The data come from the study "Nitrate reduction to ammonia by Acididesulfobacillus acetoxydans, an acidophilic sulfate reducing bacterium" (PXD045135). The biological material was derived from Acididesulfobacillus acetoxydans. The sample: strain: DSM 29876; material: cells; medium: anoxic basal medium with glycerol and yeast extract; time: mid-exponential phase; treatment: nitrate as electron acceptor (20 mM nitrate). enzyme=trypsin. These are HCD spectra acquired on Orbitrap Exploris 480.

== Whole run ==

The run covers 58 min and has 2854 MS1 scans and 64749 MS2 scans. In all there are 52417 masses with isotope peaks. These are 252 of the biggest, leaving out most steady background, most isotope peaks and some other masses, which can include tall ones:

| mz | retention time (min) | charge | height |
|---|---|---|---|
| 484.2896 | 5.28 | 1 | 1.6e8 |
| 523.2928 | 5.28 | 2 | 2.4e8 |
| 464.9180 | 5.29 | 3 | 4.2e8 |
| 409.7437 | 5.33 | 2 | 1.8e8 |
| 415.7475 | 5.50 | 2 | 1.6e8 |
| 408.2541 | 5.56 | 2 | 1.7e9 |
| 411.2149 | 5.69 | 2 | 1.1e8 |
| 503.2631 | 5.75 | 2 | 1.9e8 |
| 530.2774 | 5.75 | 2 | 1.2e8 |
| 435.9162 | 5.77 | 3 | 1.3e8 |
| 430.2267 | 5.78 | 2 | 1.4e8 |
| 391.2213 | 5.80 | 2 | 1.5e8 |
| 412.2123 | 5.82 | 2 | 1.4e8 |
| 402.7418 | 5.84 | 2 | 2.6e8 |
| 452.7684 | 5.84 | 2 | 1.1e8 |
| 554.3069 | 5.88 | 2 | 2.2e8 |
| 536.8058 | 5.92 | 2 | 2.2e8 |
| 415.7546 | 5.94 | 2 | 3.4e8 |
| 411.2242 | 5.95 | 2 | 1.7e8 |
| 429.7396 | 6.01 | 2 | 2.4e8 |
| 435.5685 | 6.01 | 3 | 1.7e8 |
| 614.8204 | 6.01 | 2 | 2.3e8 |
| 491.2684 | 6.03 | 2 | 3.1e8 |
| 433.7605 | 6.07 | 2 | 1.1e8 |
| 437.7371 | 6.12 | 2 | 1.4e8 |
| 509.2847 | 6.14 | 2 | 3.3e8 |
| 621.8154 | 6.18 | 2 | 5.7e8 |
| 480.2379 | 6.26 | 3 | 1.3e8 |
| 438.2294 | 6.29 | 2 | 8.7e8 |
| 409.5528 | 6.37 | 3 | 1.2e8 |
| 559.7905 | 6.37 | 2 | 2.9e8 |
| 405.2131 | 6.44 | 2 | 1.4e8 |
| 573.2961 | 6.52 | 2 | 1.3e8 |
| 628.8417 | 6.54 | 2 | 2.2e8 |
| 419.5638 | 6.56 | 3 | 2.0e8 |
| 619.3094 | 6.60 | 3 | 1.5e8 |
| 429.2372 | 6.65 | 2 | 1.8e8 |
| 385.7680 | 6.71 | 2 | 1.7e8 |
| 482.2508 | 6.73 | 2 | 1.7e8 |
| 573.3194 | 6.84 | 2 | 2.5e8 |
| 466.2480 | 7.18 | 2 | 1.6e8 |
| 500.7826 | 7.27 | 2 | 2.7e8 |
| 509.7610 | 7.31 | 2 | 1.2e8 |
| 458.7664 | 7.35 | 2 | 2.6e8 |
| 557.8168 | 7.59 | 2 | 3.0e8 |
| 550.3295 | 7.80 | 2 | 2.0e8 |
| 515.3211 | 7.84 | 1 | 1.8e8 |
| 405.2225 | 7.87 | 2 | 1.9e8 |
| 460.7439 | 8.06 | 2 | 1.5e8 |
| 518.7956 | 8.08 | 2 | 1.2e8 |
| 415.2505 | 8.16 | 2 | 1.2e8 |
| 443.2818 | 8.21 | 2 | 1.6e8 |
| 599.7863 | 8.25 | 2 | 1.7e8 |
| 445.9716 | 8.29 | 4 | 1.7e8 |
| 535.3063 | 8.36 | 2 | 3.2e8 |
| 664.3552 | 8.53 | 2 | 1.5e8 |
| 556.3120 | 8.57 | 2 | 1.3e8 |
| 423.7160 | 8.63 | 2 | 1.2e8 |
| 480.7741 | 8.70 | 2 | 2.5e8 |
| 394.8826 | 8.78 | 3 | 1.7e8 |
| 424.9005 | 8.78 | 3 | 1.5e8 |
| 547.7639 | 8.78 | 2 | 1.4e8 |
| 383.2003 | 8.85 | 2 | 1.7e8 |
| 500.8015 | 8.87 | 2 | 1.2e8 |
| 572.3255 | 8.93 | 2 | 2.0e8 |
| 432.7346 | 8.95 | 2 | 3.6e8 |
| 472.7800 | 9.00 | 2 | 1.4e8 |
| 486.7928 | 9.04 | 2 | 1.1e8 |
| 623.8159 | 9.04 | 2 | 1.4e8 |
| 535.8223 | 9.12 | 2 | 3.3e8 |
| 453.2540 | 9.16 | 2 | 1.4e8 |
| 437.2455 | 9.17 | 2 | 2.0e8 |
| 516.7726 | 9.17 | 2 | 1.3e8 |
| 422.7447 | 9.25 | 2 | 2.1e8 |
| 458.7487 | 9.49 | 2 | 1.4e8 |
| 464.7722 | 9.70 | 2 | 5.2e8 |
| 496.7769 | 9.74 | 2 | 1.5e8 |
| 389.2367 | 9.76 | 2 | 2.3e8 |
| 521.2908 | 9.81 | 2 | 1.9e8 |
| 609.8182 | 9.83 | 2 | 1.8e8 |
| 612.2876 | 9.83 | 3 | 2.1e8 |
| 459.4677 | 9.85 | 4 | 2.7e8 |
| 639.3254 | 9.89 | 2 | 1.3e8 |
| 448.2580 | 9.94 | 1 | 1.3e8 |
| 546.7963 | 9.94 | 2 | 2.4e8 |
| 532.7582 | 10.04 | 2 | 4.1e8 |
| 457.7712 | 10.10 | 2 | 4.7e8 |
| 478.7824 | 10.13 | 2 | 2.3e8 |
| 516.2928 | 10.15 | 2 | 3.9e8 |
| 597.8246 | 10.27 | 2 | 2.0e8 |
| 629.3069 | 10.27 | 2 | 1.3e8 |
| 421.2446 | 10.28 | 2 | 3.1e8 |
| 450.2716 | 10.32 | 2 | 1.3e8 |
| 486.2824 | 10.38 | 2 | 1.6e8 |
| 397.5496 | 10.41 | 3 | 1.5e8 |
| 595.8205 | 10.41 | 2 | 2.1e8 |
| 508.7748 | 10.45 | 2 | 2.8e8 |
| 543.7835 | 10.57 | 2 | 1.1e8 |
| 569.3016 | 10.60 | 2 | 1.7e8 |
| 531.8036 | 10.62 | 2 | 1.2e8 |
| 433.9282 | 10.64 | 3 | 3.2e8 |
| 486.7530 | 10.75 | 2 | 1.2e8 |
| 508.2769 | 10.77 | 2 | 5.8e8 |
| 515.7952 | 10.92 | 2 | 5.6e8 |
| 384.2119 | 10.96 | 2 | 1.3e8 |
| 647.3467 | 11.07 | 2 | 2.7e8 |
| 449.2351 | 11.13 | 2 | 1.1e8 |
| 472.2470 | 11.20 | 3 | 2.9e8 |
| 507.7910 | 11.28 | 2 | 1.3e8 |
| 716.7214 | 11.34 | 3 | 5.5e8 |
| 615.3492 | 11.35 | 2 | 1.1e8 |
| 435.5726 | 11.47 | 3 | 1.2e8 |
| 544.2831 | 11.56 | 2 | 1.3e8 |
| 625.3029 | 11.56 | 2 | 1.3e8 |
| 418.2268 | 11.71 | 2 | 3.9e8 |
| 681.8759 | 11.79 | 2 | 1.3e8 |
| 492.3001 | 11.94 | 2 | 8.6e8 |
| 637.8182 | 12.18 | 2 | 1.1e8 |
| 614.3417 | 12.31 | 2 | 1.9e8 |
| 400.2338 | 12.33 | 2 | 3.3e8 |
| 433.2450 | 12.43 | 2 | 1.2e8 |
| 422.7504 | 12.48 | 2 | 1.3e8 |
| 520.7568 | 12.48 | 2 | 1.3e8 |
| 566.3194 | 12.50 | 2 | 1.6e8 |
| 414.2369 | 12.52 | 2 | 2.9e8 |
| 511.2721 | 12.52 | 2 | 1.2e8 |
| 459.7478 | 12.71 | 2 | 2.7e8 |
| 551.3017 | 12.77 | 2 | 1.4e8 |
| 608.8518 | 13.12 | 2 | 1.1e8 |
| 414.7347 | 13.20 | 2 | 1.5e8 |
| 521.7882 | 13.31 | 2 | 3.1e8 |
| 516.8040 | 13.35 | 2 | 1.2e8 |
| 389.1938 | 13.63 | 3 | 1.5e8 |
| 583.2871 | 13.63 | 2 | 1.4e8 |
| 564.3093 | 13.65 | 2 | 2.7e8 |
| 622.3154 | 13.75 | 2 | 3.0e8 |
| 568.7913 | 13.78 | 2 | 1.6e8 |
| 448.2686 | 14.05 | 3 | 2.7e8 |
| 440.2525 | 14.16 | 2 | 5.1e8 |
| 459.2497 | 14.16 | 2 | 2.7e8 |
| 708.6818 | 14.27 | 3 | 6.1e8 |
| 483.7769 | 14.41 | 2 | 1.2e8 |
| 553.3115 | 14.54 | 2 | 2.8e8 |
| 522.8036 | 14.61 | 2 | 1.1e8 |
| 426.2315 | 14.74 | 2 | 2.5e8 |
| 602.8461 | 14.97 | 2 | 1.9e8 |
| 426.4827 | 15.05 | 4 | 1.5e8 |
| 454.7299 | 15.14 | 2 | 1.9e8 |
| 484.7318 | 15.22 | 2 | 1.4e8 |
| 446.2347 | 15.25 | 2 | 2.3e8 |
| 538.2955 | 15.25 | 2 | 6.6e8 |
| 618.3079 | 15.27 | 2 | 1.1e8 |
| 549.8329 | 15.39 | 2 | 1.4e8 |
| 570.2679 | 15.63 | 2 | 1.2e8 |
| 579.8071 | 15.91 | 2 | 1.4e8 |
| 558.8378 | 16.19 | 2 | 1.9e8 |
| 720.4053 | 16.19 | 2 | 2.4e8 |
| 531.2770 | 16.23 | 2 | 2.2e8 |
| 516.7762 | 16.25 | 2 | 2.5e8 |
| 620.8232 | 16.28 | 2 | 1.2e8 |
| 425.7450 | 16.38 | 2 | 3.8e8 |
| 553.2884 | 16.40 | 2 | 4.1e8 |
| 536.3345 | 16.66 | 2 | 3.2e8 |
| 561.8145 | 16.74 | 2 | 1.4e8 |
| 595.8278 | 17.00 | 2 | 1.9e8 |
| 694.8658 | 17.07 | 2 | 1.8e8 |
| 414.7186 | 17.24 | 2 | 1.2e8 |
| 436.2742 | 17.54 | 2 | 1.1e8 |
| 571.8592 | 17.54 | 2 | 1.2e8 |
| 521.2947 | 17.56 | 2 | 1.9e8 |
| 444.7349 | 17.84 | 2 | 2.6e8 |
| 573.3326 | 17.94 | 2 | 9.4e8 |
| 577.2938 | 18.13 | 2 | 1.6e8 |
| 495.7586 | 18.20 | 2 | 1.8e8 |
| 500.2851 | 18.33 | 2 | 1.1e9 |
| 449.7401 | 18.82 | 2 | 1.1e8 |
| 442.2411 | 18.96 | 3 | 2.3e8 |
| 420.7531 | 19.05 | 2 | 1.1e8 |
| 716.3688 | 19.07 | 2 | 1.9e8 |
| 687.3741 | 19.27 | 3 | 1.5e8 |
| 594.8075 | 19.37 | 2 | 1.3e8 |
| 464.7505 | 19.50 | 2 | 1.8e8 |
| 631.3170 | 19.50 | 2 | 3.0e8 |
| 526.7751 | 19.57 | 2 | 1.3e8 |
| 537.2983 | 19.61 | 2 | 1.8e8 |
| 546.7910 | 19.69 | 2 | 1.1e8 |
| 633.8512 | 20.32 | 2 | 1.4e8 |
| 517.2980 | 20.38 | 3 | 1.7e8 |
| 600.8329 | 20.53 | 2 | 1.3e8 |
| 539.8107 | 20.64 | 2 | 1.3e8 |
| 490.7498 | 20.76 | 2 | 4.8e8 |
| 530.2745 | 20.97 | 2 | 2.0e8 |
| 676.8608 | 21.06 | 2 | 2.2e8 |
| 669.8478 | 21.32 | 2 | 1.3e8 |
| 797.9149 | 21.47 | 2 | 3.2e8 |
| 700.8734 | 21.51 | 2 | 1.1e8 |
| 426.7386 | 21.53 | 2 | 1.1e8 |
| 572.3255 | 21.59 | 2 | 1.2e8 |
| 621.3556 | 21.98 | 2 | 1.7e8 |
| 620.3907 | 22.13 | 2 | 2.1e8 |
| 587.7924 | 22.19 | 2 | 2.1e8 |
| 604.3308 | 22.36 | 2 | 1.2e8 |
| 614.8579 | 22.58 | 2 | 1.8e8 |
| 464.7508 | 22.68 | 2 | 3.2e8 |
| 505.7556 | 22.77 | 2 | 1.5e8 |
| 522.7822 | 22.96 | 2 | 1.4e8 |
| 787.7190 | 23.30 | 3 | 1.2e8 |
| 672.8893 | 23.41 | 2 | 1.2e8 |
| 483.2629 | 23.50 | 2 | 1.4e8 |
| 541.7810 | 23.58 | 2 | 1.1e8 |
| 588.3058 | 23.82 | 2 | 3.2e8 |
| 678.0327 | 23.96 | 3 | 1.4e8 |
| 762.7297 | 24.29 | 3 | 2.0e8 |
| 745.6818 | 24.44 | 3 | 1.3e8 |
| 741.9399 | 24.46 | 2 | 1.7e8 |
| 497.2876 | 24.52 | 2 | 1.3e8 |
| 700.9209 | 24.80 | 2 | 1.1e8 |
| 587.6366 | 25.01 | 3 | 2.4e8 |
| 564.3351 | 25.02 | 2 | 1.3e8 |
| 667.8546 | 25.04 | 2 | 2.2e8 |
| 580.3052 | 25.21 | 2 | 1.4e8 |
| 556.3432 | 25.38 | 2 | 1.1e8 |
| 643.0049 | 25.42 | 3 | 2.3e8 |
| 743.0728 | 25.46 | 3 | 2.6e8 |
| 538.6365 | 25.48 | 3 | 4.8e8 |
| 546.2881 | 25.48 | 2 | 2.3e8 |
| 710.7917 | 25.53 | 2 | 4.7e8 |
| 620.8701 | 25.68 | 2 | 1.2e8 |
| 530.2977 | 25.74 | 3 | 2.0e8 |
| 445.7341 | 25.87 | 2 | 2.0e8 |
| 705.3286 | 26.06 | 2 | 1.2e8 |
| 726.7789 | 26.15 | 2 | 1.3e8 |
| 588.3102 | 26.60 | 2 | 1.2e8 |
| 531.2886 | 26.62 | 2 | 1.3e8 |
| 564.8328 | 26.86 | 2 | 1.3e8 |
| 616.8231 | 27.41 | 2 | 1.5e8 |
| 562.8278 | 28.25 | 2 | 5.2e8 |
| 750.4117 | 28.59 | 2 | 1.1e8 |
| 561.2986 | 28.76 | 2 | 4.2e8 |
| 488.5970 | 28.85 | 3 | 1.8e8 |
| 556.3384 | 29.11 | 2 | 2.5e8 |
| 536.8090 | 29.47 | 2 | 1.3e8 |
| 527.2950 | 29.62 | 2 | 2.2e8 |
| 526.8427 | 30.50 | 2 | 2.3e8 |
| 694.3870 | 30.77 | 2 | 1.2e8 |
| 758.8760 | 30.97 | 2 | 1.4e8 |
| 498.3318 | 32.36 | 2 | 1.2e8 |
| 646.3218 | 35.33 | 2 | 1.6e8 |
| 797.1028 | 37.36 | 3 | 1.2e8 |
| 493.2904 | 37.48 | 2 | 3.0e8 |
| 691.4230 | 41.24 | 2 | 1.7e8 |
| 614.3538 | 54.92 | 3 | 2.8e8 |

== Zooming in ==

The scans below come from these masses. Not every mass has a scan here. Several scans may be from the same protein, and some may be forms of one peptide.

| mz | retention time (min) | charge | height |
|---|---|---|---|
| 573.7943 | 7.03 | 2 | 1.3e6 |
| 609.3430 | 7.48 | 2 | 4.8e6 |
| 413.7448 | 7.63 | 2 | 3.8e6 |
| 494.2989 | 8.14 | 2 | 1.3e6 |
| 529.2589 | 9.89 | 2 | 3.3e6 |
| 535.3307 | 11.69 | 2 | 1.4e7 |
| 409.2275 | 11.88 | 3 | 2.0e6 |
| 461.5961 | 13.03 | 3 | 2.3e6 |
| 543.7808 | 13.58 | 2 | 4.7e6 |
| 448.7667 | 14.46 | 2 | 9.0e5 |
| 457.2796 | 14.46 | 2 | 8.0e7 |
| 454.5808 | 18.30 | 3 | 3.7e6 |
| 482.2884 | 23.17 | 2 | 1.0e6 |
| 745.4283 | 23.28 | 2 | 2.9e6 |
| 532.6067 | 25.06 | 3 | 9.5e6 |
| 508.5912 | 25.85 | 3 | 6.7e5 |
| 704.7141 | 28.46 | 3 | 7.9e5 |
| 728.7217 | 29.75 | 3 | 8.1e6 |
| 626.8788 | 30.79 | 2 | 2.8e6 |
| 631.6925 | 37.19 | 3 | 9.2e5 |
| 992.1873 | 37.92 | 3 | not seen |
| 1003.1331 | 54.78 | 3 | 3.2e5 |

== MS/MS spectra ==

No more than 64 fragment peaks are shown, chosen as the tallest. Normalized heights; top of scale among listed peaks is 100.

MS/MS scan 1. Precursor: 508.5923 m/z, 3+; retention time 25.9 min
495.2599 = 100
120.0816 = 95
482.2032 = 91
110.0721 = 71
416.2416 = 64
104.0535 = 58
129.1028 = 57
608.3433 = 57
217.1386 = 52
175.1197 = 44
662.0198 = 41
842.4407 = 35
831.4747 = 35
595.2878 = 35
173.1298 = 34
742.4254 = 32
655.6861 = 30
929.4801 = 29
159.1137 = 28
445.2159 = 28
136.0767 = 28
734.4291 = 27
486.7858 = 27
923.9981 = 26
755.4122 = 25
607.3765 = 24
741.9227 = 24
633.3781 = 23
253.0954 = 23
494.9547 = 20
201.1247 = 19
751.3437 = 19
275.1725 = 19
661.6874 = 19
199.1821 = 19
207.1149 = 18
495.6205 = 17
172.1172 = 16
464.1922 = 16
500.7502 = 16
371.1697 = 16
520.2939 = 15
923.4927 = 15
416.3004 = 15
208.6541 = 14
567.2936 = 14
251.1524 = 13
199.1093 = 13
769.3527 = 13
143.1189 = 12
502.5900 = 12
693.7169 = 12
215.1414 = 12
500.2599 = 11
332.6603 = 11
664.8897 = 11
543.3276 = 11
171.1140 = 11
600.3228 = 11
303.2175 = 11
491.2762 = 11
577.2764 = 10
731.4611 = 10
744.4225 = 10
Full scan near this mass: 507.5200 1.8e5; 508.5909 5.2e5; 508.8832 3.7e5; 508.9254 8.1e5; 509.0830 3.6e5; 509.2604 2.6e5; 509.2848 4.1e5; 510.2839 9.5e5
Possible peptides: {"HDTQLSSFLGYGAK": 0.99}
From: Lipoteichoic acid synthase-like (DEACI_0518, A0A8S0XAS1)
Interpreted peaks:
y3: 275.1725
y5: 495.2599
y6: 608.3433
y7: 755.4122
y8: 842.4407
y9: 929.4801
b2: 253.0954
b4: 482.2032
b5: 595.2878
b7: 769.3527
y1-H2O: 129.1028
y2-NH3: 201.1247
b4-H2O: 464.1922
b5-H2O: 577.2764
b6-H2O++: 332.6603
b7-H2O: 751.3437
a5: 567.2936
parent-H2O+++: 502.5900
internal LG-CO: 143.1189
internal LG: 171.1140
imm(H): 110.0721
imm(F): 120.0816
imm(Y): 136.0767

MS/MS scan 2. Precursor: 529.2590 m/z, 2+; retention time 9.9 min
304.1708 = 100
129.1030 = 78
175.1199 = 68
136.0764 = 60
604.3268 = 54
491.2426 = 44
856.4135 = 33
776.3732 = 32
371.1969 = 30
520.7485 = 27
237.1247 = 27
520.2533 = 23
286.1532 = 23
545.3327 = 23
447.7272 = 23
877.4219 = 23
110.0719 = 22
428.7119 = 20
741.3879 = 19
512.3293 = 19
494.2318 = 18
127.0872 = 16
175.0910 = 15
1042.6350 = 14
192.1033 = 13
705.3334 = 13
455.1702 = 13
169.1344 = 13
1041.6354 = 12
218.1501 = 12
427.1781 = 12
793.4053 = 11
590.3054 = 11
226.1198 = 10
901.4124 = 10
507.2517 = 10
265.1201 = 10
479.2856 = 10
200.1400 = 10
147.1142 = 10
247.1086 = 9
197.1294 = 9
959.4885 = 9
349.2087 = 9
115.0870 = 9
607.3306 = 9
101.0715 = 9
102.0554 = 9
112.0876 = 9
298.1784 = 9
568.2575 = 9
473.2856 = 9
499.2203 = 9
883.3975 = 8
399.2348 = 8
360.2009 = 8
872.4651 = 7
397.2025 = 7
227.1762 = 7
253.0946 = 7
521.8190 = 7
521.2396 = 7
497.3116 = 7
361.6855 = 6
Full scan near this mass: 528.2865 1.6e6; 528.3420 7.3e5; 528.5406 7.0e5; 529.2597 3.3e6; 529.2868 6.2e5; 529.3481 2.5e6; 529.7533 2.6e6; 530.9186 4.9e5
Possible peptides: {"YTADFRER": 0.99}
From: Aldehyde oxidase and xanthine dehydrogenase, a/b hammerhead domain protein (DEACI_0301, A0A8S0W9Z3)
Interpreted peaks:
y1: 175.1199
y4: 607.3306
y4++: 304.1708
y5++: 361.6855
y6: 793.4053
y6++: 397.2025
y7++: 447.7272
b2: 265.1201
b7: 883.3975
y2-H2O: 286.1532
y4-NH3: 590.3054
y5-NH3: 705.3334
y6-NH3: 776.3732
y7-NH3: 877.4219
b2-H2O: 247.1086
a2: 237.1247
parent-H2O++: 520.2533
parent-NH3++: 520.7485
imm(E): 102.0554
imm(R-NH3): 112.0876
imm(Y): 136.0764
Probably mixed in: AMDHLMANR, 2+, precursor 529.75. Ions: y3 360.2009, b4 455.1702, y4 491.2426, b5 568.2575, y5 604.3268, y6 741.3879, y7 856.4135

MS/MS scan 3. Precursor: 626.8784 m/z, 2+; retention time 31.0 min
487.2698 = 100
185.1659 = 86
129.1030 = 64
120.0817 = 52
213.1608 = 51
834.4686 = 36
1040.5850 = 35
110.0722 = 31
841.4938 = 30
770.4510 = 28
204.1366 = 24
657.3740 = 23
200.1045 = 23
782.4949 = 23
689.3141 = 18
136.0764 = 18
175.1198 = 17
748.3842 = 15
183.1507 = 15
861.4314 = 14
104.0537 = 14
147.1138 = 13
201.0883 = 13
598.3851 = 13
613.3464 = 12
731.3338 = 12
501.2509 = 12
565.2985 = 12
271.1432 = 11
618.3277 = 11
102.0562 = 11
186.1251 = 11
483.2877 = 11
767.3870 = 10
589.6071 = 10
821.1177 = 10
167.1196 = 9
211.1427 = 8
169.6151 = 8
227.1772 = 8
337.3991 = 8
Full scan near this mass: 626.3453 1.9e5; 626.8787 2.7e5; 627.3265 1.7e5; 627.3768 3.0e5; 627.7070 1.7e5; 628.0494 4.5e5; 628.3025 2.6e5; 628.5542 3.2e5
Possible peptides: {"IVAQALGIPWGK": 0.99}
From: Aldehyde oxidase and xanthine dehydrogenase, a/b hammerhead domain protein (DEACI_0301, A0A8S0W9Z3)
Interpreted peaks:
y1: 147.1138
y2: 204.1366
y4: 487.2698
y6: 657.3740
y7: 770.4510
y8: 841.4938
y10: 1040.5850
b2: 213.1608
b5: 483.2877
y1-H2O: 129.1030
y2-H2O: 186.1251
a2: 185.1659
internal IP-CO: 183.1507
internal AQ: 200.1045
internal IP: 211.1427
internal AQA: 271.1432

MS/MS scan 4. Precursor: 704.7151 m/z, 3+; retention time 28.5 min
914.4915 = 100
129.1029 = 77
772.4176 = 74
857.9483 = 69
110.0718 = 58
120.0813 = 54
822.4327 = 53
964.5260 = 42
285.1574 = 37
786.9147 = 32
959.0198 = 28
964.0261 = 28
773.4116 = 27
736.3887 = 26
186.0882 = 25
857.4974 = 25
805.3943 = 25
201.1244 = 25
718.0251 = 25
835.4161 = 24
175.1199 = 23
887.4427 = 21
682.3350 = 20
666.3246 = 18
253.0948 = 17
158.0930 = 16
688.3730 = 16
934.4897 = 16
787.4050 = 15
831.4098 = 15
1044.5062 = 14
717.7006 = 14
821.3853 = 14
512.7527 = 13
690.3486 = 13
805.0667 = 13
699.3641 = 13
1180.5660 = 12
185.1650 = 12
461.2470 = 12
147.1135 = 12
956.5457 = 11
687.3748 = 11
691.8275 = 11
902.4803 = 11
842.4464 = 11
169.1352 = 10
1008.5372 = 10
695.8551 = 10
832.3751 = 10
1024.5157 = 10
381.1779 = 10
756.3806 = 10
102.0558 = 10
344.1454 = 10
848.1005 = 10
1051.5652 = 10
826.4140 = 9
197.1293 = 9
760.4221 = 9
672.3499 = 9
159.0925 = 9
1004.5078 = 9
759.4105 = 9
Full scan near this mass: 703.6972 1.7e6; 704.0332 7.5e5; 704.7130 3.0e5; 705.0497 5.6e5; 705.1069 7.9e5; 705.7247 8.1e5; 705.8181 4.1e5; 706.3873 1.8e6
Possible peptides: {"NAVLAATGAAFNRLPMNPQR": 0.90}
From: a variant or close relative of Aldehyde oxidase and xanthine dehydrogenase, a/b hammerhead domain protein (DEACI_0301, A0A8S0W9Z3)
Interpreted peaks:
y1: 175.1199
y13++: 736.3887
y14++: 786.9147
y15++: 822.4327
y16++: 857.9483
y17++: 914.4915
y18++: 964.0261
b2: 186.0882
b3: 285.1574
y12-NH3++: 699.3641
a2: 158.0930
imm(F): 120.0813
y18++ isotope: 964.5260

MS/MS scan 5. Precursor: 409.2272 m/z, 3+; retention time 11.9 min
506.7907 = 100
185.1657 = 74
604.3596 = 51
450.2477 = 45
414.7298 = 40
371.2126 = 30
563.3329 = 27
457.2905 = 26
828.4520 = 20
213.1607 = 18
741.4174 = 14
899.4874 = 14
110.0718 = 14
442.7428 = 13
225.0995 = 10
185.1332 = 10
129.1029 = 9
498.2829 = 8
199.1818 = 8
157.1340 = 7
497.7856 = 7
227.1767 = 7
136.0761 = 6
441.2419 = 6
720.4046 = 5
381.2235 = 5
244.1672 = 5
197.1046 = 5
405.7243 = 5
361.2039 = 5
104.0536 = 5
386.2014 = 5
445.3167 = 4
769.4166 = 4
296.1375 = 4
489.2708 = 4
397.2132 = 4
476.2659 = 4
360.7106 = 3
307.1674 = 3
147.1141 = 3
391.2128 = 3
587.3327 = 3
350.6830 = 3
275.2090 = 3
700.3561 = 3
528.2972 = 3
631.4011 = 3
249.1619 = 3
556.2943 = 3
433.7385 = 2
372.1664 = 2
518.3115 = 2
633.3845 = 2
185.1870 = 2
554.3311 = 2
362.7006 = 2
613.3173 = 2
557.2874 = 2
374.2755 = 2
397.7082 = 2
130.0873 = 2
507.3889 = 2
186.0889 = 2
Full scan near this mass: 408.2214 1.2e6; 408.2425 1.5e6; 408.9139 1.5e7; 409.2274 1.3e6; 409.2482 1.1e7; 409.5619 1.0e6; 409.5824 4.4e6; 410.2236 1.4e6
Possible peptides: {"QTYISGMAVKK": 0.90}
From: Aldehyde oxidase and xanthine dehydrogenase, a/b hammerhead domain protein (DEACI_0301, A0A8S0W9Z3)
Interpreted peaks:
y1: 147.1141
y2: 275.2090
y3: 374.2755
y4: 445.3167
y6: 633.3845
y7: 720.4046
y7++: 360.7106
y1-H2O: 129.1029
y1-NH3: 130.0873
imm(M): 104.0536
imm(Y): 136.0761
Probably mixed in: VILASHFGRPK, 3+, precursor 408.91. Ions: b2 213.1607, y2 244.1672, y4 457.2905, y5 604.3596, y6 741.4174, y7 828.4520, y8 899.4874

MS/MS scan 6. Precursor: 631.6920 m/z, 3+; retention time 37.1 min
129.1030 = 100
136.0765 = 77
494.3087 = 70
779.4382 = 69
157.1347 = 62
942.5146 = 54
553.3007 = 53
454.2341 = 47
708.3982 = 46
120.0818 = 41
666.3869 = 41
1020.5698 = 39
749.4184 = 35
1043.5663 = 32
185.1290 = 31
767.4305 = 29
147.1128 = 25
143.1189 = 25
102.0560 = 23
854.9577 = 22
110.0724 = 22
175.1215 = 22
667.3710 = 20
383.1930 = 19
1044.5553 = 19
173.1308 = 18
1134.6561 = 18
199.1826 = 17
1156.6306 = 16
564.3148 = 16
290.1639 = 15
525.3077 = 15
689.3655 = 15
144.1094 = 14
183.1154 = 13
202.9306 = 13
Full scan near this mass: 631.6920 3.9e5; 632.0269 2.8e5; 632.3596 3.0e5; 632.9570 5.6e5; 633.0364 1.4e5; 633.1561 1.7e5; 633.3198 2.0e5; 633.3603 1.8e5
Possible peptides: {"ALPGVEAVLTYADVPHLK": 0.90}
From: Aldehyde oxidase and xanthine dehydrogenase, a/b hammerhead domain protein (DEACI_0301, A0A8S0W9Z3)
Interpreted peaks:
y1: 147.1128
y4: 494.3087
y6: 708.3982
y7: 779.4382
y8: 942.5146
y9: 1043.5663
y10: 1156.6306
y16++: 854.9577
b2: 185.1290
y1-H2O: 129.1030
a2: 157.1347
internal PGVE: 383.1930
internal PGVEAV: 553.3007
imm(E): 102.0560
imm(H): 110.0724
imm(Y): 136.0765

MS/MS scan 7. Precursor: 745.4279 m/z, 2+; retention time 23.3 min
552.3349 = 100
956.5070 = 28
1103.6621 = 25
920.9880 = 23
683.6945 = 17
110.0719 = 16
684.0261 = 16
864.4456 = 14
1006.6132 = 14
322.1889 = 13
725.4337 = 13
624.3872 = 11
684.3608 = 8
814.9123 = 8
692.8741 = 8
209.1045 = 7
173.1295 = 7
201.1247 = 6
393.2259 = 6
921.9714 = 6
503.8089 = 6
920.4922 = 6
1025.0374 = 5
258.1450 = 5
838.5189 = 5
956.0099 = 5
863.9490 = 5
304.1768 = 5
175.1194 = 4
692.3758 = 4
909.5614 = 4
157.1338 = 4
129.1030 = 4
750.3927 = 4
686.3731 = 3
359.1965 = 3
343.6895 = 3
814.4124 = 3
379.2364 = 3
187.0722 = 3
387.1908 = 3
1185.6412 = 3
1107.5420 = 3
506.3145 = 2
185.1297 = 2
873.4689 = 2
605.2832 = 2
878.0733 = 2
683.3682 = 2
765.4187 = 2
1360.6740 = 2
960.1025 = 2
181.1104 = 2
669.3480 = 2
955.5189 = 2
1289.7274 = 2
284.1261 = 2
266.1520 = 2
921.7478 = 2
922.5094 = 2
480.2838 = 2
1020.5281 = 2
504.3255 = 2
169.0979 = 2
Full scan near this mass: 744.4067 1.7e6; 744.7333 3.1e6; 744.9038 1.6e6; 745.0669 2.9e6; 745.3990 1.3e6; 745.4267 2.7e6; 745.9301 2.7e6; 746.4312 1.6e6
Possible peptides: {"SLGEPPAITPAPAIR": 0.99}
From: Aldehyde oxidase and xanthine dehydrogenase, a/b hammerhead domain protein (DEACI_0301, A0A8S0W9Z3)
Interpreted peaks:
y1: 175.1194
y6: 624.3872
y7: 725.4337
y8: 838.5189
y9: 909.5614
y10: 1006.6132
y10++: 503.8089
y11: 1103.6621
y11++: 552.3349
y13: 1289.7274
b2: 201.1247
b3: 258.1450
b4: 387.1908
b8: 765.4187
a2: 173.1295
a4: 359.1965
internal PA: 169.0979
internal GE: 187.0722
internal PPA: 266.1520
internal GEP: 284.1261
internal PPAI: 379.2364
internal PPAIT: 480.2838
Probably mixed in: AIHALVEDQVLEVEPGRNSR, 3+, precursor 744.73. Ions: b2 185.1297, b3 322.1889, b4 393.2259, b5 506.3145, y6 686.3731

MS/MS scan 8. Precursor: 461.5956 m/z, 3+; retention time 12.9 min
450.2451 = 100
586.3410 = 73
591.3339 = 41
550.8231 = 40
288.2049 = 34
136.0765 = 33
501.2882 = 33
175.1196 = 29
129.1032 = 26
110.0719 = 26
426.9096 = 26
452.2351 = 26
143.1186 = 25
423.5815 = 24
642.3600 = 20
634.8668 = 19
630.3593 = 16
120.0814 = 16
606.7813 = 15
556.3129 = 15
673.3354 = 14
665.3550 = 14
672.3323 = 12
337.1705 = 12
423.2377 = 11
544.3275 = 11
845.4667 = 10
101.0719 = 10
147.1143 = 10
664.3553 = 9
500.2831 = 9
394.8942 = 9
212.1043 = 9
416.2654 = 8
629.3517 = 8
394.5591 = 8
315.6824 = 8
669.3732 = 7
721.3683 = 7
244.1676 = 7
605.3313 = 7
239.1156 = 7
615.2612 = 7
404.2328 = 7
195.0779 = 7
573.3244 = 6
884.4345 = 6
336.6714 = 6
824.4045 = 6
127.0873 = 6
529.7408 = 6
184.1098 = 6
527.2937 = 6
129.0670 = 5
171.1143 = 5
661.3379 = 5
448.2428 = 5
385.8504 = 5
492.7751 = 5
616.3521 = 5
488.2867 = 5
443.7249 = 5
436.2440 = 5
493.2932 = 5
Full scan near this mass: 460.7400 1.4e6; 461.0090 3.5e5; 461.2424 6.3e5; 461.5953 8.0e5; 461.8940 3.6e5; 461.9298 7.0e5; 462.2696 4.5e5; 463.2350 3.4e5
Possible peptides: {"NPAVRPGFQQIR": 0.99}
From: OsmC-like protein (DEACI_2887, A0A8S0WQ29)
Interpreted peaks:
y1: 175.1196
y2: 288.2049
y3: 416.2654
y4: 544.3275
y7: 845.4667
y7++: 423.2377
y8++: 501.2882
y9++: 550.8231
y10++: 586.3410
y11++: 634.8668
y11+++: 423.5815
b2: 212.1043
y4-NH3: 527.2937
y8-NH3++: 492.7751
b2-NH3: 195.0779
a2: 184.1098
imm(Q): 101.0719
imm(F): 120.0814

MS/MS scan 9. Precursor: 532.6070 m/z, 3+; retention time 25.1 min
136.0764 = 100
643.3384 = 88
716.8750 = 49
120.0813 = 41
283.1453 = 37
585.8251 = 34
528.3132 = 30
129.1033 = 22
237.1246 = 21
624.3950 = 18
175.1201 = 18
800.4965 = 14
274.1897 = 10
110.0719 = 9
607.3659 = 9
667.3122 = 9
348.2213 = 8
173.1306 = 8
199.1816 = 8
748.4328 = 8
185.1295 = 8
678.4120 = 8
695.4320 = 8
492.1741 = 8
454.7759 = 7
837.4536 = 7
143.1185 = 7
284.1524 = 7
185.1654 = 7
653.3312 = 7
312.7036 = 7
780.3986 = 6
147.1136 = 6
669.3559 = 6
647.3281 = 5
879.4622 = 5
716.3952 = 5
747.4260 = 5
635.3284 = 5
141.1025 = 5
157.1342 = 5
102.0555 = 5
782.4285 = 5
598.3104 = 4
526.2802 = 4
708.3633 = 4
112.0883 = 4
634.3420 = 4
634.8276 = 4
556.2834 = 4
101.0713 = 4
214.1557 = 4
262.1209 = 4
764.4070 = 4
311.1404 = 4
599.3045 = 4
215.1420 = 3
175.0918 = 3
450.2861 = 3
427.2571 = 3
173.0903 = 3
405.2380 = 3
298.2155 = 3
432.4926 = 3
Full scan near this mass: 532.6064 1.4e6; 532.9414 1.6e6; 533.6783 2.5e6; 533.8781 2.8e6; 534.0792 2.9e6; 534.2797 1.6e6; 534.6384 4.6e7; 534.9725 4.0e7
Possible peptides: {"YFDDFNVAPPVRR": 0.99}
From: DsrC-like domain (DEACI_0677, A0A8S0W1W2)
Interpreted peaks:
y1: 175.1201
y5: 624.3950
y5++: 312.7036
y6: 695.4320
y6++: 348.2213
y8++: 454.7759
y9++: 528.3132
y10++: 585.8251
y11++: 643.3384
y12++: 716.8750
b2: 311.1404
y5-NH3: 607.3659
y6-NH3: 678.4120
y11-H2O++: 634.3420
y11-NH3++: 634.8276
y12-NH3++: 708.3633
a2: 283.1453
internal FN: 262.1209
internal PPVR: 450.2861
internal DDFN: 492.1741
imm(R-NH3): 112.0883
imm(F): 120.0813
imm(Y): 136.0764
y11-NH3++ isotope: 635.3284

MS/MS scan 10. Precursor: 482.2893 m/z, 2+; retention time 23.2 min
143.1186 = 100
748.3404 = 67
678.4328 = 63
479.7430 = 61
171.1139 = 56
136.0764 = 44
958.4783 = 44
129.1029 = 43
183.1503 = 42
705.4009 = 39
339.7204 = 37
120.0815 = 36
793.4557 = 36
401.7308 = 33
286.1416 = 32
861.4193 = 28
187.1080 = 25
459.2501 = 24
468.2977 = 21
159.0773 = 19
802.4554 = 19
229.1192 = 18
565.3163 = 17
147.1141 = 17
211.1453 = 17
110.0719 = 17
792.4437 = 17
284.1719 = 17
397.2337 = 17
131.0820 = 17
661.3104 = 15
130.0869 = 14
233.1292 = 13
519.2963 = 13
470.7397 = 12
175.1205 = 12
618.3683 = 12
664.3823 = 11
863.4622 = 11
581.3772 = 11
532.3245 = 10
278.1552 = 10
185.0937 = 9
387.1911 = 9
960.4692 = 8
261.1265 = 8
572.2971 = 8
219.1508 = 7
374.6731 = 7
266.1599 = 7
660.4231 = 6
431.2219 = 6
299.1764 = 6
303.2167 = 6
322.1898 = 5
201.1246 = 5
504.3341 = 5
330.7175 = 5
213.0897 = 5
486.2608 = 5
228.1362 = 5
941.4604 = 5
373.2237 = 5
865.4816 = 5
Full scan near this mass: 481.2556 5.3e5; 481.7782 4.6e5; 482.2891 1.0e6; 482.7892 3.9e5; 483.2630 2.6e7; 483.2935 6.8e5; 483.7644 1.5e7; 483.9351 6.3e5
Possible peptides: {"GLDPIALHK": 0.99}
From: Aldehyde oxidase and xanthine dehydrogenase, a/b hammerhead domain protein (DEACI_0301, A0A8S0W9Z3)
Interpreted peaks:
y1: 147.1141
y2: 284.1719
y4: 468.2977
y5: 581.3772
y6: 678.4328
y6++: 339.7204
y7: 793.4557
y7++: 397.2337
b2: 171.1139
b3: 286.1416
y1-H2O: 129.1029
y1-NH3: 130.0869
a2: 143.1186
internal ALH: 322.1898
internal PIALH: 532.3245
imm(H): 110.0719

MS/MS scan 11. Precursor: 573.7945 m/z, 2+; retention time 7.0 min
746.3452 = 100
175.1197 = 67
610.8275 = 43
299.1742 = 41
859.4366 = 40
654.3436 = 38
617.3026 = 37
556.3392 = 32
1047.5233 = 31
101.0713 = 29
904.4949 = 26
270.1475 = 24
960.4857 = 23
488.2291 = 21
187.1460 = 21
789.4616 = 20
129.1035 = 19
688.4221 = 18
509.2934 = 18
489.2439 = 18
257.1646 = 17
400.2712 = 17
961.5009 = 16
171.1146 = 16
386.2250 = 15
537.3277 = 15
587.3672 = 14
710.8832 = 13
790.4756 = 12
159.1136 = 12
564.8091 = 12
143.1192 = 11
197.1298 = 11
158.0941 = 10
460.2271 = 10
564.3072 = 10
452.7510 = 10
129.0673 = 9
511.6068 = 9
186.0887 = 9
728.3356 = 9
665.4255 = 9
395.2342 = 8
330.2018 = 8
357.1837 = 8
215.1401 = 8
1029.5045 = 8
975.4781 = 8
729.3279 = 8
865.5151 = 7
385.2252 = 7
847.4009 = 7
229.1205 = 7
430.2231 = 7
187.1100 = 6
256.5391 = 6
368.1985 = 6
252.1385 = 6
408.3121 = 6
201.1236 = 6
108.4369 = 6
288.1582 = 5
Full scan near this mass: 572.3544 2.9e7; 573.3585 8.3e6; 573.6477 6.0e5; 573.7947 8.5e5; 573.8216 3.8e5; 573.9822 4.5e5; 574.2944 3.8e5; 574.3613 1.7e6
Possible peptides: {"VSTIEQNEAR": 0.99}
From: Resolvase, N-terminal catalytic domain protein (DEACI_0325, A0A8S0X6E1)
Interpreted peaks:
y1: 175.1197
y4: 489.2439
y5: 617.3026
y6: 746.3452
y7: 859.4366
y7++: 430.2231
y8: 960.4857
y9: 1047.5233
b2: 187.1100
b3: 288.1582
y1-NH3: 158.0941
y3-H2O: 357.1837
y6-H2O: 728.3356
y6-NH3: 729.3279
y9-H2O: 1029.5045
b3-H2O: 270.1475
a2: 159.1136
imm(Q): 101.0713
Probably mixed in: LGQISPEEAEKHPKR, 3+, precursor 573.65. Ions: b2 171.1146, b3 299.1742, y3 400.2712, y4 537.3277, y5 665.4255, y7 865.5151

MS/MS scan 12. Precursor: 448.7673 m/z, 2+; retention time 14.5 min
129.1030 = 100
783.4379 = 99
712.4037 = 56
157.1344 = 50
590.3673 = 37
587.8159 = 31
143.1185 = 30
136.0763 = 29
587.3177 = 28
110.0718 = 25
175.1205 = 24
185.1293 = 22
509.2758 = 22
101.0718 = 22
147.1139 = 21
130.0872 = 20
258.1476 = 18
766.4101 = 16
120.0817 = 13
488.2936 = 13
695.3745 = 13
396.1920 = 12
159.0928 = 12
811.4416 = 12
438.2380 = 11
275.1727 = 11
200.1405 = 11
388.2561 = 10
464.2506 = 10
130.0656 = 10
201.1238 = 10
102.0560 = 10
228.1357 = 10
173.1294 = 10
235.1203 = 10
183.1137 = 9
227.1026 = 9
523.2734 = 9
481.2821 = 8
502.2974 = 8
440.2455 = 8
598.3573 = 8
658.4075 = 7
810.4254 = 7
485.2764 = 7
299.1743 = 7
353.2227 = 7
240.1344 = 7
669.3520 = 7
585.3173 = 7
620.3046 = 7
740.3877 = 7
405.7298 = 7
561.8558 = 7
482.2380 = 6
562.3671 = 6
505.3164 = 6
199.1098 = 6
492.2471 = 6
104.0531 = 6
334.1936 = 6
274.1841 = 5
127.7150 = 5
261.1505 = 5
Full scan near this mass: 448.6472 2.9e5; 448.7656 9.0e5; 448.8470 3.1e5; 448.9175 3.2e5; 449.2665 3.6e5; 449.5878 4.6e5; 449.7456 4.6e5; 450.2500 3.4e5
Possible peptides: {"LANLN[Ammonia-loss]LQK": 0.65, "LAN[Ammonia-loss]LNLQK": 0.05}
From: Probable glycine dehydrogenase (decarboxylating) subunit 1 (gcvPA, A0A8S0WHQ8), if the peptide is right
Interpreted peaks for the first candidate:
y1: 147.1139
y2: 275.1727
y3: 388.2561
y4: 485.2764
y5: 598.3573
y6: 712.4037
y7: 783.4379
b2: 185.1293
b3: 299.1743
b5: 509.2758
y1-H2O: 129.1030
y1-NH3: 130.0872
y2-NH3: 258.1476
y6-NH3: 695.3745
y7-NH3: 766.4101
b5-NH3: 492.2471
a2: 157.1344
a5: 481.2821
parent-NH3++: 440.2455
internal ANLN[Ammonia-loss]: 396.1920
internal NLN[Ammonia-loss]L: 438.2380
imm(Q): 101.0718

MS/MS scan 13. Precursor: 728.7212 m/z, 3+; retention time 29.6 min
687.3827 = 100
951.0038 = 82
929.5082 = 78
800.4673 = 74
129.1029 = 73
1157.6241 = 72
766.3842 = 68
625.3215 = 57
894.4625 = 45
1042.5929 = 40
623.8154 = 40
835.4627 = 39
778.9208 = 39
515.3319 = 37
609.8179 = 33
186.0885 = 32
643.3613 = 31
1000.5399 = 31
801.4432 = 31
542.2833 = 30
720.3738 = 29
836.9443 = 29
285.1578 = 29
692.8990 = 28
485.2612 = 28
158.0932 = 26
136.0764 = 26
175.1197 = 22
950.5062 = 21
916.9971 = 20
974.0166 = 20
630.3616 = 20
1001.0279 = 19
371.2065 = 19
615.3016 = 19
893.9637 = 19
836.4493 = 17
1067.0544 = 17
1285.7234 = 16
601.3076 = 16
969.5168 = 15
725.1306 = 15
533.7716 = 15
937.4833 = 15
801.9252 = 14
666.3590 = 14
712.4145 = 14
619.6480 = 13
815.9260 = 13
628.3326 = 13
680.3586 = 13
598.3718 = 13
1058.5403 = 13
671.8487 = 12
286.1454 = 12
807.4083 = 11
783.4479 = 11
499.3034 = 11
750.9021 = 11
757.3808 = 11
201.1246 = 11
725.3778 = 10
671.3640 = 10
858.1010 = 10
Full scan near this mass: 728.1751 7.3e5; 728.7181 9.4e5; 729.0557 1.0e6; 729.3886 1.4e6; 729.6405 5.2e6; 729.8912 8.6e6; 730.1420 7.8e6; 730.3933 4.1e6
Possible peptides: {"NAVLDATGVAFNRLPMNPQR": 0.90}
From: Aldehyde oxidase and xanthine dehydrogenase, a/b hammerhead domain protein (DEACI_0301, A0A8S0W9Z3)
Interpreted peaks:
y1: 175.1197
y15++: 836.4493
y16++: 893.9637
y17++: 950.5062
b2: 186.0885
b3: 285.1578
y10-NH3++: 628.3326
a2: 158.0932
y15++ isotope: 836.9443
Probably mixed in: RVDKVNAGENYIGDVKDIELGDLVQR, 4+, precursor 729.64. Ions: b3 371.2065, b4 499.3034, y4 515.3319, b5 598.3718, y5 630.3616, y6 687.3827, b6 712.4145, y7 800.4673, y8 929.5082, b9 969.5168, y9 1042.5929, y10 1157.6241, y11 1285.7234

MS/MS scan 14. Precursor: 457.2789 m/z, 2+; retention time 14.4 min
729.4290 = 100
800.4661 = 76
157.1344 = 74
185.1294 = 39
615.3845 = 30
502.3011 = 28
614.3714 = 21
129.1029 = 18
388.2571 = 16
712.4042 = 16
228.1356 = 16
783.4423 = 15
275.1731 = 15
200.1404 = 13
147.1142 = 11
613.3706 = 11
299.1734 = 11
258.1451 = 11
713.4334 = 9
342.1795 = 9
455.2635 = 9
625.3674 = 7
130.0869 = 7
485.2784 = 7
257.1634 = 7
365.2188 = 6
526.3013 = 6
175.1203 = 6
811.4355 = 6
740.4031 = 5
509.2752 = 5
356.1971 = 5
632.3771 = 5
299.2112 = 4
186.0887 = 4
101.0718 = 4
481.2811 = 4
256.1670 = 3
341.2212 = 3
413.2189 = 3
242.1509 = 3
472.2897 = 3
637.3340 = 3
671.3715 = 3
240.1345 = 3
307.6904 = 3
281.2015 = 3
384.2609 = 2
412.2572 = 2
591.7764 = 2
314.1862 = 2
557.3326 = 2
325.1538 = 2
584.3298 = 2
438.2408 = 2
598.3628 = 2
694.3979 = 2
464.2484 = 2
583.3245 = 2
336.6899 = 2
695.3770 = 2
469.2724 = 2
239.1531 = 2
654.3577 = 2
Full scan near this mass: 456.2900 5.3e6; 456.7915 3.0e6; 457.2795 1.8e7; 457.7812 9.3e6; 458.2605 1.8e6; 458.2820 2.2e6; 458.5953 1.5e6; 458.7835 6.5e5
Possible peptides: {"LANLNLQK": 0.99}
From: Probable glycine dehydrogenase (decarboxylating) subunit 1 (gcvPA, A0A8S0WHQ8)
Interpreted peaks:
y1: 147.1142
y2: 275.1731
y3: 388.2571
y4: 502.3011
y5: 615.3845
y6: 729.4290
y6++: 365.2188
y7: 800.4661
b2: 185.1294
b3: 299.1734
b4: 412.2572
b5: 526.3013
y1-H2O: 129.1029
y1-NH3: 130.0869
y2-H2O: 257.1634
y2-NH3: 258.1451
y4-NH3: 485.2784
y5-NH3: 598.3628
y6-NH3: 712.4042
y7-NH3: 783.4423
b5-NH3: 509.2752
a2: 157.1344
a4: 384.2609
internal AN: 186.0887
internal NL-CO: 200.1404
internal NL: 228.1356
internal LQ: 242.1509
internal LNL: 341.2212
internal NLN: 342.1795
internal NLQ: 356.1971
internal ANLN: 413.2189
internal NLNL: 455.2635
imm(Q): 101.0718

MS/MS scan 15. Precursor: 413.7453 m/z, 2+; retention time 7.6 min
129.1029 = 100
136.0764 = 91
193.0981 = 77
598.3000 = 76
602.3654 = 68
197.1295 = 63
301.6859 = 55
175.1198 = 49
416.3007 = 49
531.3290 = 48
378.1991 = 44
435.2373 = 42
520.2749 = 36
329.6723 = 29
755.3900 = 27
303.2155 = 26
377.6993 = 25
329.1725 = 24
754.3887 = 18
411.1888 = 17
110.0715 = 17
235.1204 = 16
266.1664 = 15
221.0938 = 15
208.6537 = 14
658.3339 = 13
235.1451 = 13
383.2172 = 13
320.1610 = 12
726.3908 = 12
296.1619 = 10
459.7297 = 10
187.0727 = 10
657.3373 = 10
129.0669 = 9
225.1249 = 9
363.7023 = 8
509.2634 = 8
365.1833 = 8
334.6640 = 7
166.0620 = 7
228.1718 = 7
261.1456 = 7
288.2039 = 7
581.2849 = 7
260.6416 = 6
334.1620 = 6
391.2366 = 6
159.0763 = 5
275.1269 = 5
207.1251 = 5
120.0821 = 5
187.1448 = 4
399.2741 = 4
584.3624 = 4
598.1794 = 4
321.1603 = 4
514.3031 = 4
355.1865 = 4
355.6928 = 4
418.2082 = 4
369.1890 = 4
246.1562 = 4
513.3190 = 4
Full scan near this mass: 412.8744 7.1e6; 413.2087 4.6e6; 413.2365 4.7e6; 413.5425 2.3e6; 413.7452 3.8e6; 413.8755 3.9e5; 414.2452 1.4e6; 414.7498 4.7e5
Possible peptides: {"[Gln->pyro-Glu]-QLEGLKR": 0.85}
From: Resolvase, N-terminal catalytic domain protein (DEACI_0325, A0A8S0X6E1)
Interpreted peaks:
y1: 175.1198
y2: 303.2155
y3: 416.3007
y5: 602.3654
y5++: 301.6859
b2: 225.1249
b4: 411.1888
y3-NH3: 399.2741
a2: 197.1295
Probably mixed in: GYVYPHHHAR, 3+, precursor 412.87. Ions: b2 221.0938, y2 246.1562, b3 320.1610, y3 383.2172, y4 520.2749, y5 657.3373, y6 754.3887

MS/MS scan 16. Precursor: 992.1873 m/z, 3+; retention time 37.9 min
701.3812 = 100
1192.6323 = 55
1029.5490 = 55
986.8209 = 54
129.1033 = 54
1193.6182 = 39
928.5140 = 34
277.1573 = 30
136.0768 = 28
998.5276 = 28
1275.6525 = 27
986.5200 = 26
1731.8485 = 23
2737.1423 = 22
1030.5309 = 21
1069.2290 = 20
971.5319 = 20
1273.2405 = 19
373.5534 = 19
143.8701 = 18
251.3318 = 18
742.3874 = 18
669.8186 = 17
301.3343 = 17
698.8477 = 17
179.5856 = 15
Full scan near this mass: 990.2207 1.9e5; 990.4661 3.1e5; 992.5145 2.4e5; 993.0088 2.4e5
Possible peptides: {"YLYQVDALKYEPVTVYTNLPVAGAMR": 0.60}
From: Aldehyde oxidase and xanthine dehydrogenase, a/b hammerhead domain protein (DEACI_0301, A0A8S0W9Z3), if the peptide is right
Interpreted peaks:
y7: 701.3812
y9: 928.5140
y10: 1029.5490
y11: 1192.6323
b2: 277.1573
b12++: 742.3874
parent-NH3+++: 986.5200
imm(Y): 136.0768

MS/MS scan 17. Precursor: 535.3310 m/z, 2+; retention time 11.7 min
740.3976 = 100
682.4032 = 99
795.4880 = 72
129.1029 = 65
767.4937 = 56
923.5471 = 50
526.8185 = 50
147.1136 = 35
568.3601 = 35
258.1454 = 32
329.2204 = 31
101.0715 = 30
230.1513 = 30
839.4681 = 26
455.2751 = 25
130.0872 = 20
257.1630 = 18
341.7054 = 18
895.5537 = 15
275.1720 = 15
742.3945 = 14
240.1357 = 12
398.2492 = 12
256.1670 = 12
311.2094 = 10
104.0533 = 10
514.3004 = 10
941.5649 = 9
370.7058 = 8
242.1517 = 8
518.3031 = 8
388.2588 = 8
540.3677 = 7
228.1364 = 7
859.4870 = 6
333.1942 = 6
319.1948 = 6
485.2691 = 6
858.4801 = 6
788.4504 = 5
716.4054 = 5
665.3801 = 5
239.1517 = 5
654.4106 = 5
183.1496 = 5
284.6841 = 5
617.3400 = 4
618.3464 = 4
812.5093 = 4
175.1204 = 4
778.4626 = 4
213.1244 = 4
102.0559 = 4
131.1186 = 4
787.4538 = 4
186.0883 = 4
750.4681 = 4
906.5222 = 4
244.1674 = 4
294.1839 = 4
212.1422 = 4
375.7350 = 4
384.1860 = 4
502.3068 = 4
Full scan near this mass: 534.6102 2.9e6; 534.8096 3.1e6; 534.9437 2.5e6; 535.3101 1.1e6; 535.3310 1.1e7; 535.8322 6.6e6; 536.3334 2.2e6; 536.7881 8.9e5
Compared with scan 14, the neutral mass is about 156.10 Da heavier. The peaks in common include that scan's y1, y2 and y3. Shifted by that mass: that scan's b3 to 455.2751 (b4 here), b4 to 568.3601 (b5 here), b5 to 682.4032 (b6 here).
Possible peptides: {"RLANLNLQK": 0.99}
From: Probable glycine dehydrogenase (decarboxylating) subunit 1 (gcvPA, A0A8S0WHQ8)
Interpreted peaks:
y1: 147.1136
y2: 275.1720
y3: 388.2588
b4: 455.2751
b5: 568.3601
b5++: 284.6841
b6: 682.4032
b6++: 341.7054
b7: 795.4880
b7++: 398.2492
b8: 923.5471
y1-H2O: 129.1029
y1-NH3: 130.0872
y2-H2O: 257.1630
y2-NH3: 258.1454
b6-NH3: 665.3801
b6-NH3++: 333.1942
b7-NH3: 778.4626
b8-NH3: 906.5222
a5: 540.3677
a6: 654.4106
a7: 767.4937
a8: 895.5537
parent-NH3++: 526.8185
internal AN: 186.0883
internal NL: 228.1364
internal LQ: 242.1517
imm(Q): 101.0715
Probably mixed in: TKVPELPER, 2+, precursor 534.81. Ions: y1 175.1204, b2 230.1513, b3 329.2204, y4 514.3004, y6 740.3976, y7 839.4681

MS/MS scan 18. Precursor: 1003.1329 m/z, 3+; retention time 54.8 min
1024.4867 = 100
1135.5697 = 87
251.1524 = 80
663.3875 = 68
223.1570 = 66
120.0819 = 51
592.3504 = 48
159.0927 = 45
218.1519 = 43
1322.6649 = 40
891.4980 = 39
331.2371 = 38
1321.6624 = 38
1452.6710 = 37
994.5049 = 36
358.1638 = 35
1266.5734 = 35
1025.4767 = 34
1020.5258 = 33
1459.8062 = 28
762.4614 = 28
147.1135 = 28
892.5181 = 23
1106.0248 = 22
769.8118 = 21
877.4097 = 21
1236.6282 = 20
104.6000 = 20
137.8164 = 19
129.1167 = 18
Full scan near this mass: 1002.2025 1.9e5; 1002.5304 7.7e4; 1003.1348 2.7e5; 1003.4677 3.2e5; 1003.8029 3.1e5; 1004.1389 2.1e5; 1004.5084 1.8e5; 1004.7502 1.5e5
Possible peptides: {"HIPLDEDGFLEDASM[Oxidation]WDEEVANFLAK": 0.99}
From: DsrC-like domain (DEACI_0677, A0A8S0W1W2)
Interpreted peaks:
y1: 147.1135
y2: 218.1519
y3: 331.2371
y5: 592.3504
y6: 663.3875
y7: 762.4614
y8: 891.4980
y9: 1020.5258
y10: 1135.5697
y11: 1321.6624
b2: 251.1524
b8: 877.4097
b9: 1024.4867
b13: 1452.6710
a2: 223.1570
internal LDE: 358.1638
imm(F): 120.0819
imm(W): 159.0927
y11 isotope: 1322.6649

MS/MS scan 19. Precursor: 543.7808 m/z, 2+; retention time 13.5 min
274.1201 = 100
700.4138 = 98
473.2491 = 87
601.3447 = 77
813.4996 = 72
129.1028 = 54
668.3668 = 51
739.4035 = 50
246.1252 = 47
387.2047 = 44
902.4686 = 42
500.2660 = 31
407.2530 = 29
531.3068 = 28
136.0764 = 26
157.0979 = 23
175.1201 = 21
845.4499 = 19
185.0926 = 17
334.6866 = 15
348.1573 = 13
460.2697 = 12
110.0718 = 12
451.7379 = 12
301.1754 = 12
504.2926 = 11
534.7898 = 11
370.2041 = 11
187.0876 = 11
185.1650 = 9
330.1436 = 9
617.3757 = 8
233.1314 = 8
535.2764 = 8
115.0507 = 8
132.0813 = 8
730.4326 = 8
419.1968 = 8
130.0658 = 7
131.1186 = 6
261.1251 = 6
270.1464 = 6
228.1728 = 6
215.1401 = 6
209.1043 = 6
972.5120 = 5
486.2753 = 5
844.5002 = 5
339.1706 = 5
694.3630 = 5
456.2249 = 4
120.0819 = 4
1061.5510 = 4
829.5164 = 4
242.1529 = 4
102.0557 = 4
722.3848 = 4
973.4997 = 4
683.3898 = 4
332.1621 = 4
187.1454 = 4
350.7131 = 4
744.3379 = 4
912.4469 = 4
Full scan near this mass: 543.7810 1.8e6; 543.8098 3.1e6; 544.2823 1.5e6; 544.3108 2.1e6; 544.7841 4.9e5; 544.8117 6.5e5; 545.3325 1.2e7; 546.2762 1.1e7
Possible peptides: {"SPYAHAWVR": 0.99}
From: Aldehyde oxidase and xanthine dehydrogenase, a/b hammerhead domain protein (DEACI_0301, A0A8S0W9Z3)
Interpreted peaks:
y1: 175.1201
y3: 460.2697
y4: 531.3068
y5: 668.3668
y5++: 334.6866
y6: 739.4035
y6++: 370.2041
y7: 902.4686
y7++: 451.7379
y8++: 500.2660
b2: 185.0926
b3: 348.1573
b4: 419.1968
b8: 912.4469
y6-NH3: 722.3848
b3-H2O: 330.1436
a2: 157.0979
internal PYA: 332.1621
imm(H): 110.0718
imm(Y): 136.0764

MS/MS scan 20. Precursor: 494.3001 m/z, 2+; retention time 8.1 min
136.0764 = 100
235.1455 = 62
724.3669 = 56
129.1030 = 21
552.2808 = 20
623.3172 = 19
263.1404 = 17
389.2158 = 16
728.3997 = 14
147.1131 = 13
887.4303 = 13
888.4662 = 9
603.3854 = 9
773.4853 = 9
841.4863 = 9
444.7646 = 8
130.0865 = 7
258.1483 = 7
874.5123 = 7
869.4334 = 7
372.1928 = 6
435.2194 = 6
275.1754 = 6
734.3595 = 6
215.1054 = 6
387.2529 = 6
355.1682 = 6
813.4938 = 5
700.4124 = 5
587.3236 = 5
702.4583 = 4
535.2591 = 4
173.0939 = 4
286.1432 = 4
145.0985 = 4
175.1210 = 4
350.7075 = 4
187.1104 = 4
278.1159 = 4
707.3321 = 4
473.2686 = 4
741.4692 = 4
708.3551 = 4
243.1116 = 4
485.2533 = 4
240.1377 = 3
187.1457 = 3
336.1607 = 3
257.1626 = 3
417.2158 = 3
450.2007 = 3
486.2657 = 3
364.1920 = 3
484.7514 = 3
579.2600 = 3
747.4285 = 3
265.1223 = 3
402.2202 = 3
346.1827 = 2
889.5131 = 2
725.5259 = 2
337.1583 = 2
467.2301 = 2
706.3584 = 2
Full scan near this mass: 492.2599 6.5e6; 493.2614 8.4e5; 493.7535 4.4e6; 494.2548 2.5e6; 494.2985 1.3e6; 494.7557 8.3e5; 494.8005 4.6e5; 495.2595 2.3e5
Possible peptides: {"VDAVAKVTGK": 0.90}
From: Aldehyde oxidase and xanthine dehydrogenase, a/b hammerhead domain protein (DEACI_0301, A0A8S0W9Z3)
Interpreted peaks:
y1: 147.1131
y6: 603.3854
y7: 702.4583
y8: 773.4853
y8++: 387.2529
y9++: 444.7646
b2: 215.1054
b3: 286.1432
b9: 841.4863
y1-H2O: 129.1030
y1-NH3: 130.0865
a2: 187.1104
a3: 258.1483
a9: 813.4938
Probably mixed in: VYTAYNQK, 2+, precursor 493.75. Ions: b2 263.1404, y2 275.1754, b3 364.1920, y3 389.2158, y4 552.2808, y5 623.3172, y6 724.3669, y7 887.4303

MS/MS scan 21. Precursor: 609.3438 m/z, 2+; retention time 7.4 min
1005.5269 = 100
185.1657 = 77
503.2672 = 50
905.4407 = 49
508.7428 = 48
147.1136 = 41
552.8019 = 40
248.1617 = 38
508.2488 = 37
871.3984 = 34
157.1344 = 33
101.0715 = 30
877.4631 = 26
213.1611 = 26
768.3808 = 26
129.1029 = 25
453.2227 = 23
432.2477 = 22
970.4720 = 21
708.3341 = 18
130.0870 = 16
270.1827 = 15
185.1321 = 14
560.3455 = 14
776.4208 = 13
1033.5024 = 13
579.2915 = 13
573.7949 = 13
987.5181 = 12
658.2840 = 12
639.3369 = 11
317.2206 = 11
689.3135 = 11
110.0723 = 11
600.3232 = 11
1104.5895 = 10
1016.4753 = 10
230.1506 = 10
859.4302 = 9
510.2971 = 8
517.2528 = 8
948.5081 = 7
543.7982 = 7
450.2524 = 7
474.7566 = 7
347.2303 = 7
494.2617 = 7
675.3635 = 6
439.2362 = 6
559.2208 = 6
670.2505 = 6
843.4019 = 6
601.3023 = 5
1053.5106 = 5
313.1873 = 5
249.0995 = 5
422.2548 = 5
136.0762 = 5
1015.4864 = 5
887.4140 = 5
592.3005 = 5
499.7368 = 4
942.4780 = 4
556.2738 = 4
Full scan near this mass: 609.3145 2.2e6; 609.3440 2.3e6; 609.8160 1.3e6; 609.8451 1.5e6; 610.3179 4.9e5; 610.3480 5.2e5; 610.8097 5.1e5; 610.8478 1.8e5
Possible peptides: {"IVGATTDKN[Deamidated]GLK": 0.99}
From: Probable glycine dehydrogenase (decarboxylating) subunit 1 (gcvPA, A0A8S0WHQ8)
Interpreted peaks:
y1: 147.1136
y3: 317.2206
y4: 432.2477
y5: 560.3455
y7: 776.4208
y8: 877.4631
y8++: 439.2362
y9: 948.5081
y9++: 474.7566
y10: 1005.5269
y10++: 503.2672
y11: 1104.5895
y11++: 552.8019
b2: 213.1611
b3: 270.1827
y1-H2O: 129.1029
y1-NH3: 130.0870
y10-H2O: 987.5181
y10-H2O++: 494.2617
y11-H2O++: 543.7982
a2: 185.1657

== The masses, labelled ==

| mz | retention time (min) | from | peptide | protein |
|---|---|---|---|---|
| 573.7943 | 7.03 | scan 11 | VSTIEQNEAR | Resolvase, N-terminal catalytic domain protein (A0A8S0X6E1) |
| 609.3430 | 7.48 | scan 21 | IVGATTDKN[Deamidated]GLK | gcvPA |
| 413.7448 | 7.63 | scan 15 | [Gln->pyro-Glu]-QLEGLKR | Resolvase, N-terminal catalytic domain protein (A0A8S0X6E1) |
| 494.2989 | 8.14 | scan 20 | VDAVAKVTGK | Aldehyde oxidase and xanthine dehydrogenase, a/b hammerhead domain protein (A0A8S0W9Z3) |
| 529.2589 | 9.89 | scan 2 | YTADFRER | Aldehyde oxidase and xanthine dehydrogenase, a/b hammerhead domain protein (A0A8S0W9Z3) |
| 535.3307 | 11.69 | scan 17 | RLANLNLQK | gcvPA |
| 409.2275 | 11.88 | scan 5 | QTYISGMAVKK | Aldehyde oxidase and xanthine dehydrogenase, a/b hammerhead domain protein (A0A8S0W9Z3) |
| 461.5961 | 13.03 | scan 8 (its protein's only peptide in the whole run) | NPAVRPGFQQIR | OsmC-like protein (A0A8S0WQ29) (rests on one peptide) |
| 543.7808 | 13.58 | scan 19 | SPYAHAWVR | Aldehyde oxidase and xanthine dehydrogenase, a/b hammerhead domain protein (A0A8S0W9Z3) |
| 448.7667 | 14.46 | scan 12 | LANLN[Ammonia-loss]LQK (uncertain) | gcvPA, if the peptide is right |
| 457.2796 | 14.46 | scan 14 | LANLNLQK | gcvPA |
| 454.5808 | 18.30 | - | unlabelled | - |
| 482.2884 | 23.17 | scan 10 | GLDPIALHK | Aldehyde oxidase and xanthine dehydrogenase, a/b hammerhead domain protein (A0A8S0W9Z3) |
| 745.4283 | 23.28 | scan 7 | SLGEPPAITPAPAIR | Aldehyde oxidase and xanthine dehydrogenase, a/b hammerhead domain protein (A0A8S0W9Z3) |
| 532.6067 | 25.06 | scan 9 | YFDDFNVAPPVRR | DsrC-like domain (A0A8S0W1W2) |
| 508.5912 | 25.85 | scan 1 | HDTQLSSFLGYGAK | Lipoteichoic acid synthase-like (A0A8S0XAS1) |
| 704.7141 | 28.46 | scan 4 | NAVLAATGAAFNRLPMNPQR | a variant or close relative of Aldehyde oxidase and xanthine dehydrogenase, a/b hammerhead domain protein (A0A8S0W9Z3) |
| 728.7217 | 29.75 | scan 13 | NAVLDATGVAFNRLPMNPQR | Aldehyde oxidase and xanthine dehydrogenase, a/b hammerhead domain protein (A0A8S0W9Z3) |
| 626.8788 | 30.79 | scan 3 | IVAQALGIPWGK | Aldehyde oxidase and xanthine dehydrogenase, a/b hammerhead domain protein (A0A8S0W9Z3) |
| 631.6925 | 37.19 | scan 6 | ALPGVEAVLTYADVPHLK | Aldehyde oxidase and xanthine dehydrogenase, a/b hammerhead domain protein (A0A8S0W9Z3) |
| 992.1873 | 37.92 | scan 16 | YLYQVDALKYEPVTVYTNLPVAGAMR (uncertain) | Aldehyde oxidase and xanthine dehydrogenase, a/b hammerhead domain protein (A0A8S0W9Z3), if the peptide is right |
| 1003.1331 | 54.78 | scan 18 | HIPLDEDGFLEDASM[Oxidation]WDEEVANFLAK | DsrC-like domain (A0A8S0W1W2) |

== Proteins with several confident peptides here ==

- Scans 2, 3, 4, 5, 6, 7, 10, 13, 19 and 20: 10 peptides of Aldehyde oxidase and xanthine dehydrogenase, a/b hammerhead domain protein (DEACI_0301, A0A8S0W9Z3) or of its close relatives. Scan 16 may belong here too.
- Scans 9 and 18: 2 peptides of DsrC-like domain (DEACI_0677, A0A8S0W1W2). These scans cover residues 10-35 and 55-67 of its 104 residues.
- Scans 11 and 15: 2 peptides of Resolvase, N-terminal catalytic domain protein (DEACI_0325, A0A8S0X6E1). These scans cover residues 8-24 of its 194 residues.
- Scans 14, 17 and 21: 3 peptides of Probable glycine dehydrogenase (decarboxylating) subunit 1 (gcvPA, A0A8S0WHQ8). These scans cover residues 290-301 and 348-356 of its 443 residues. Scan 12 may belong here too.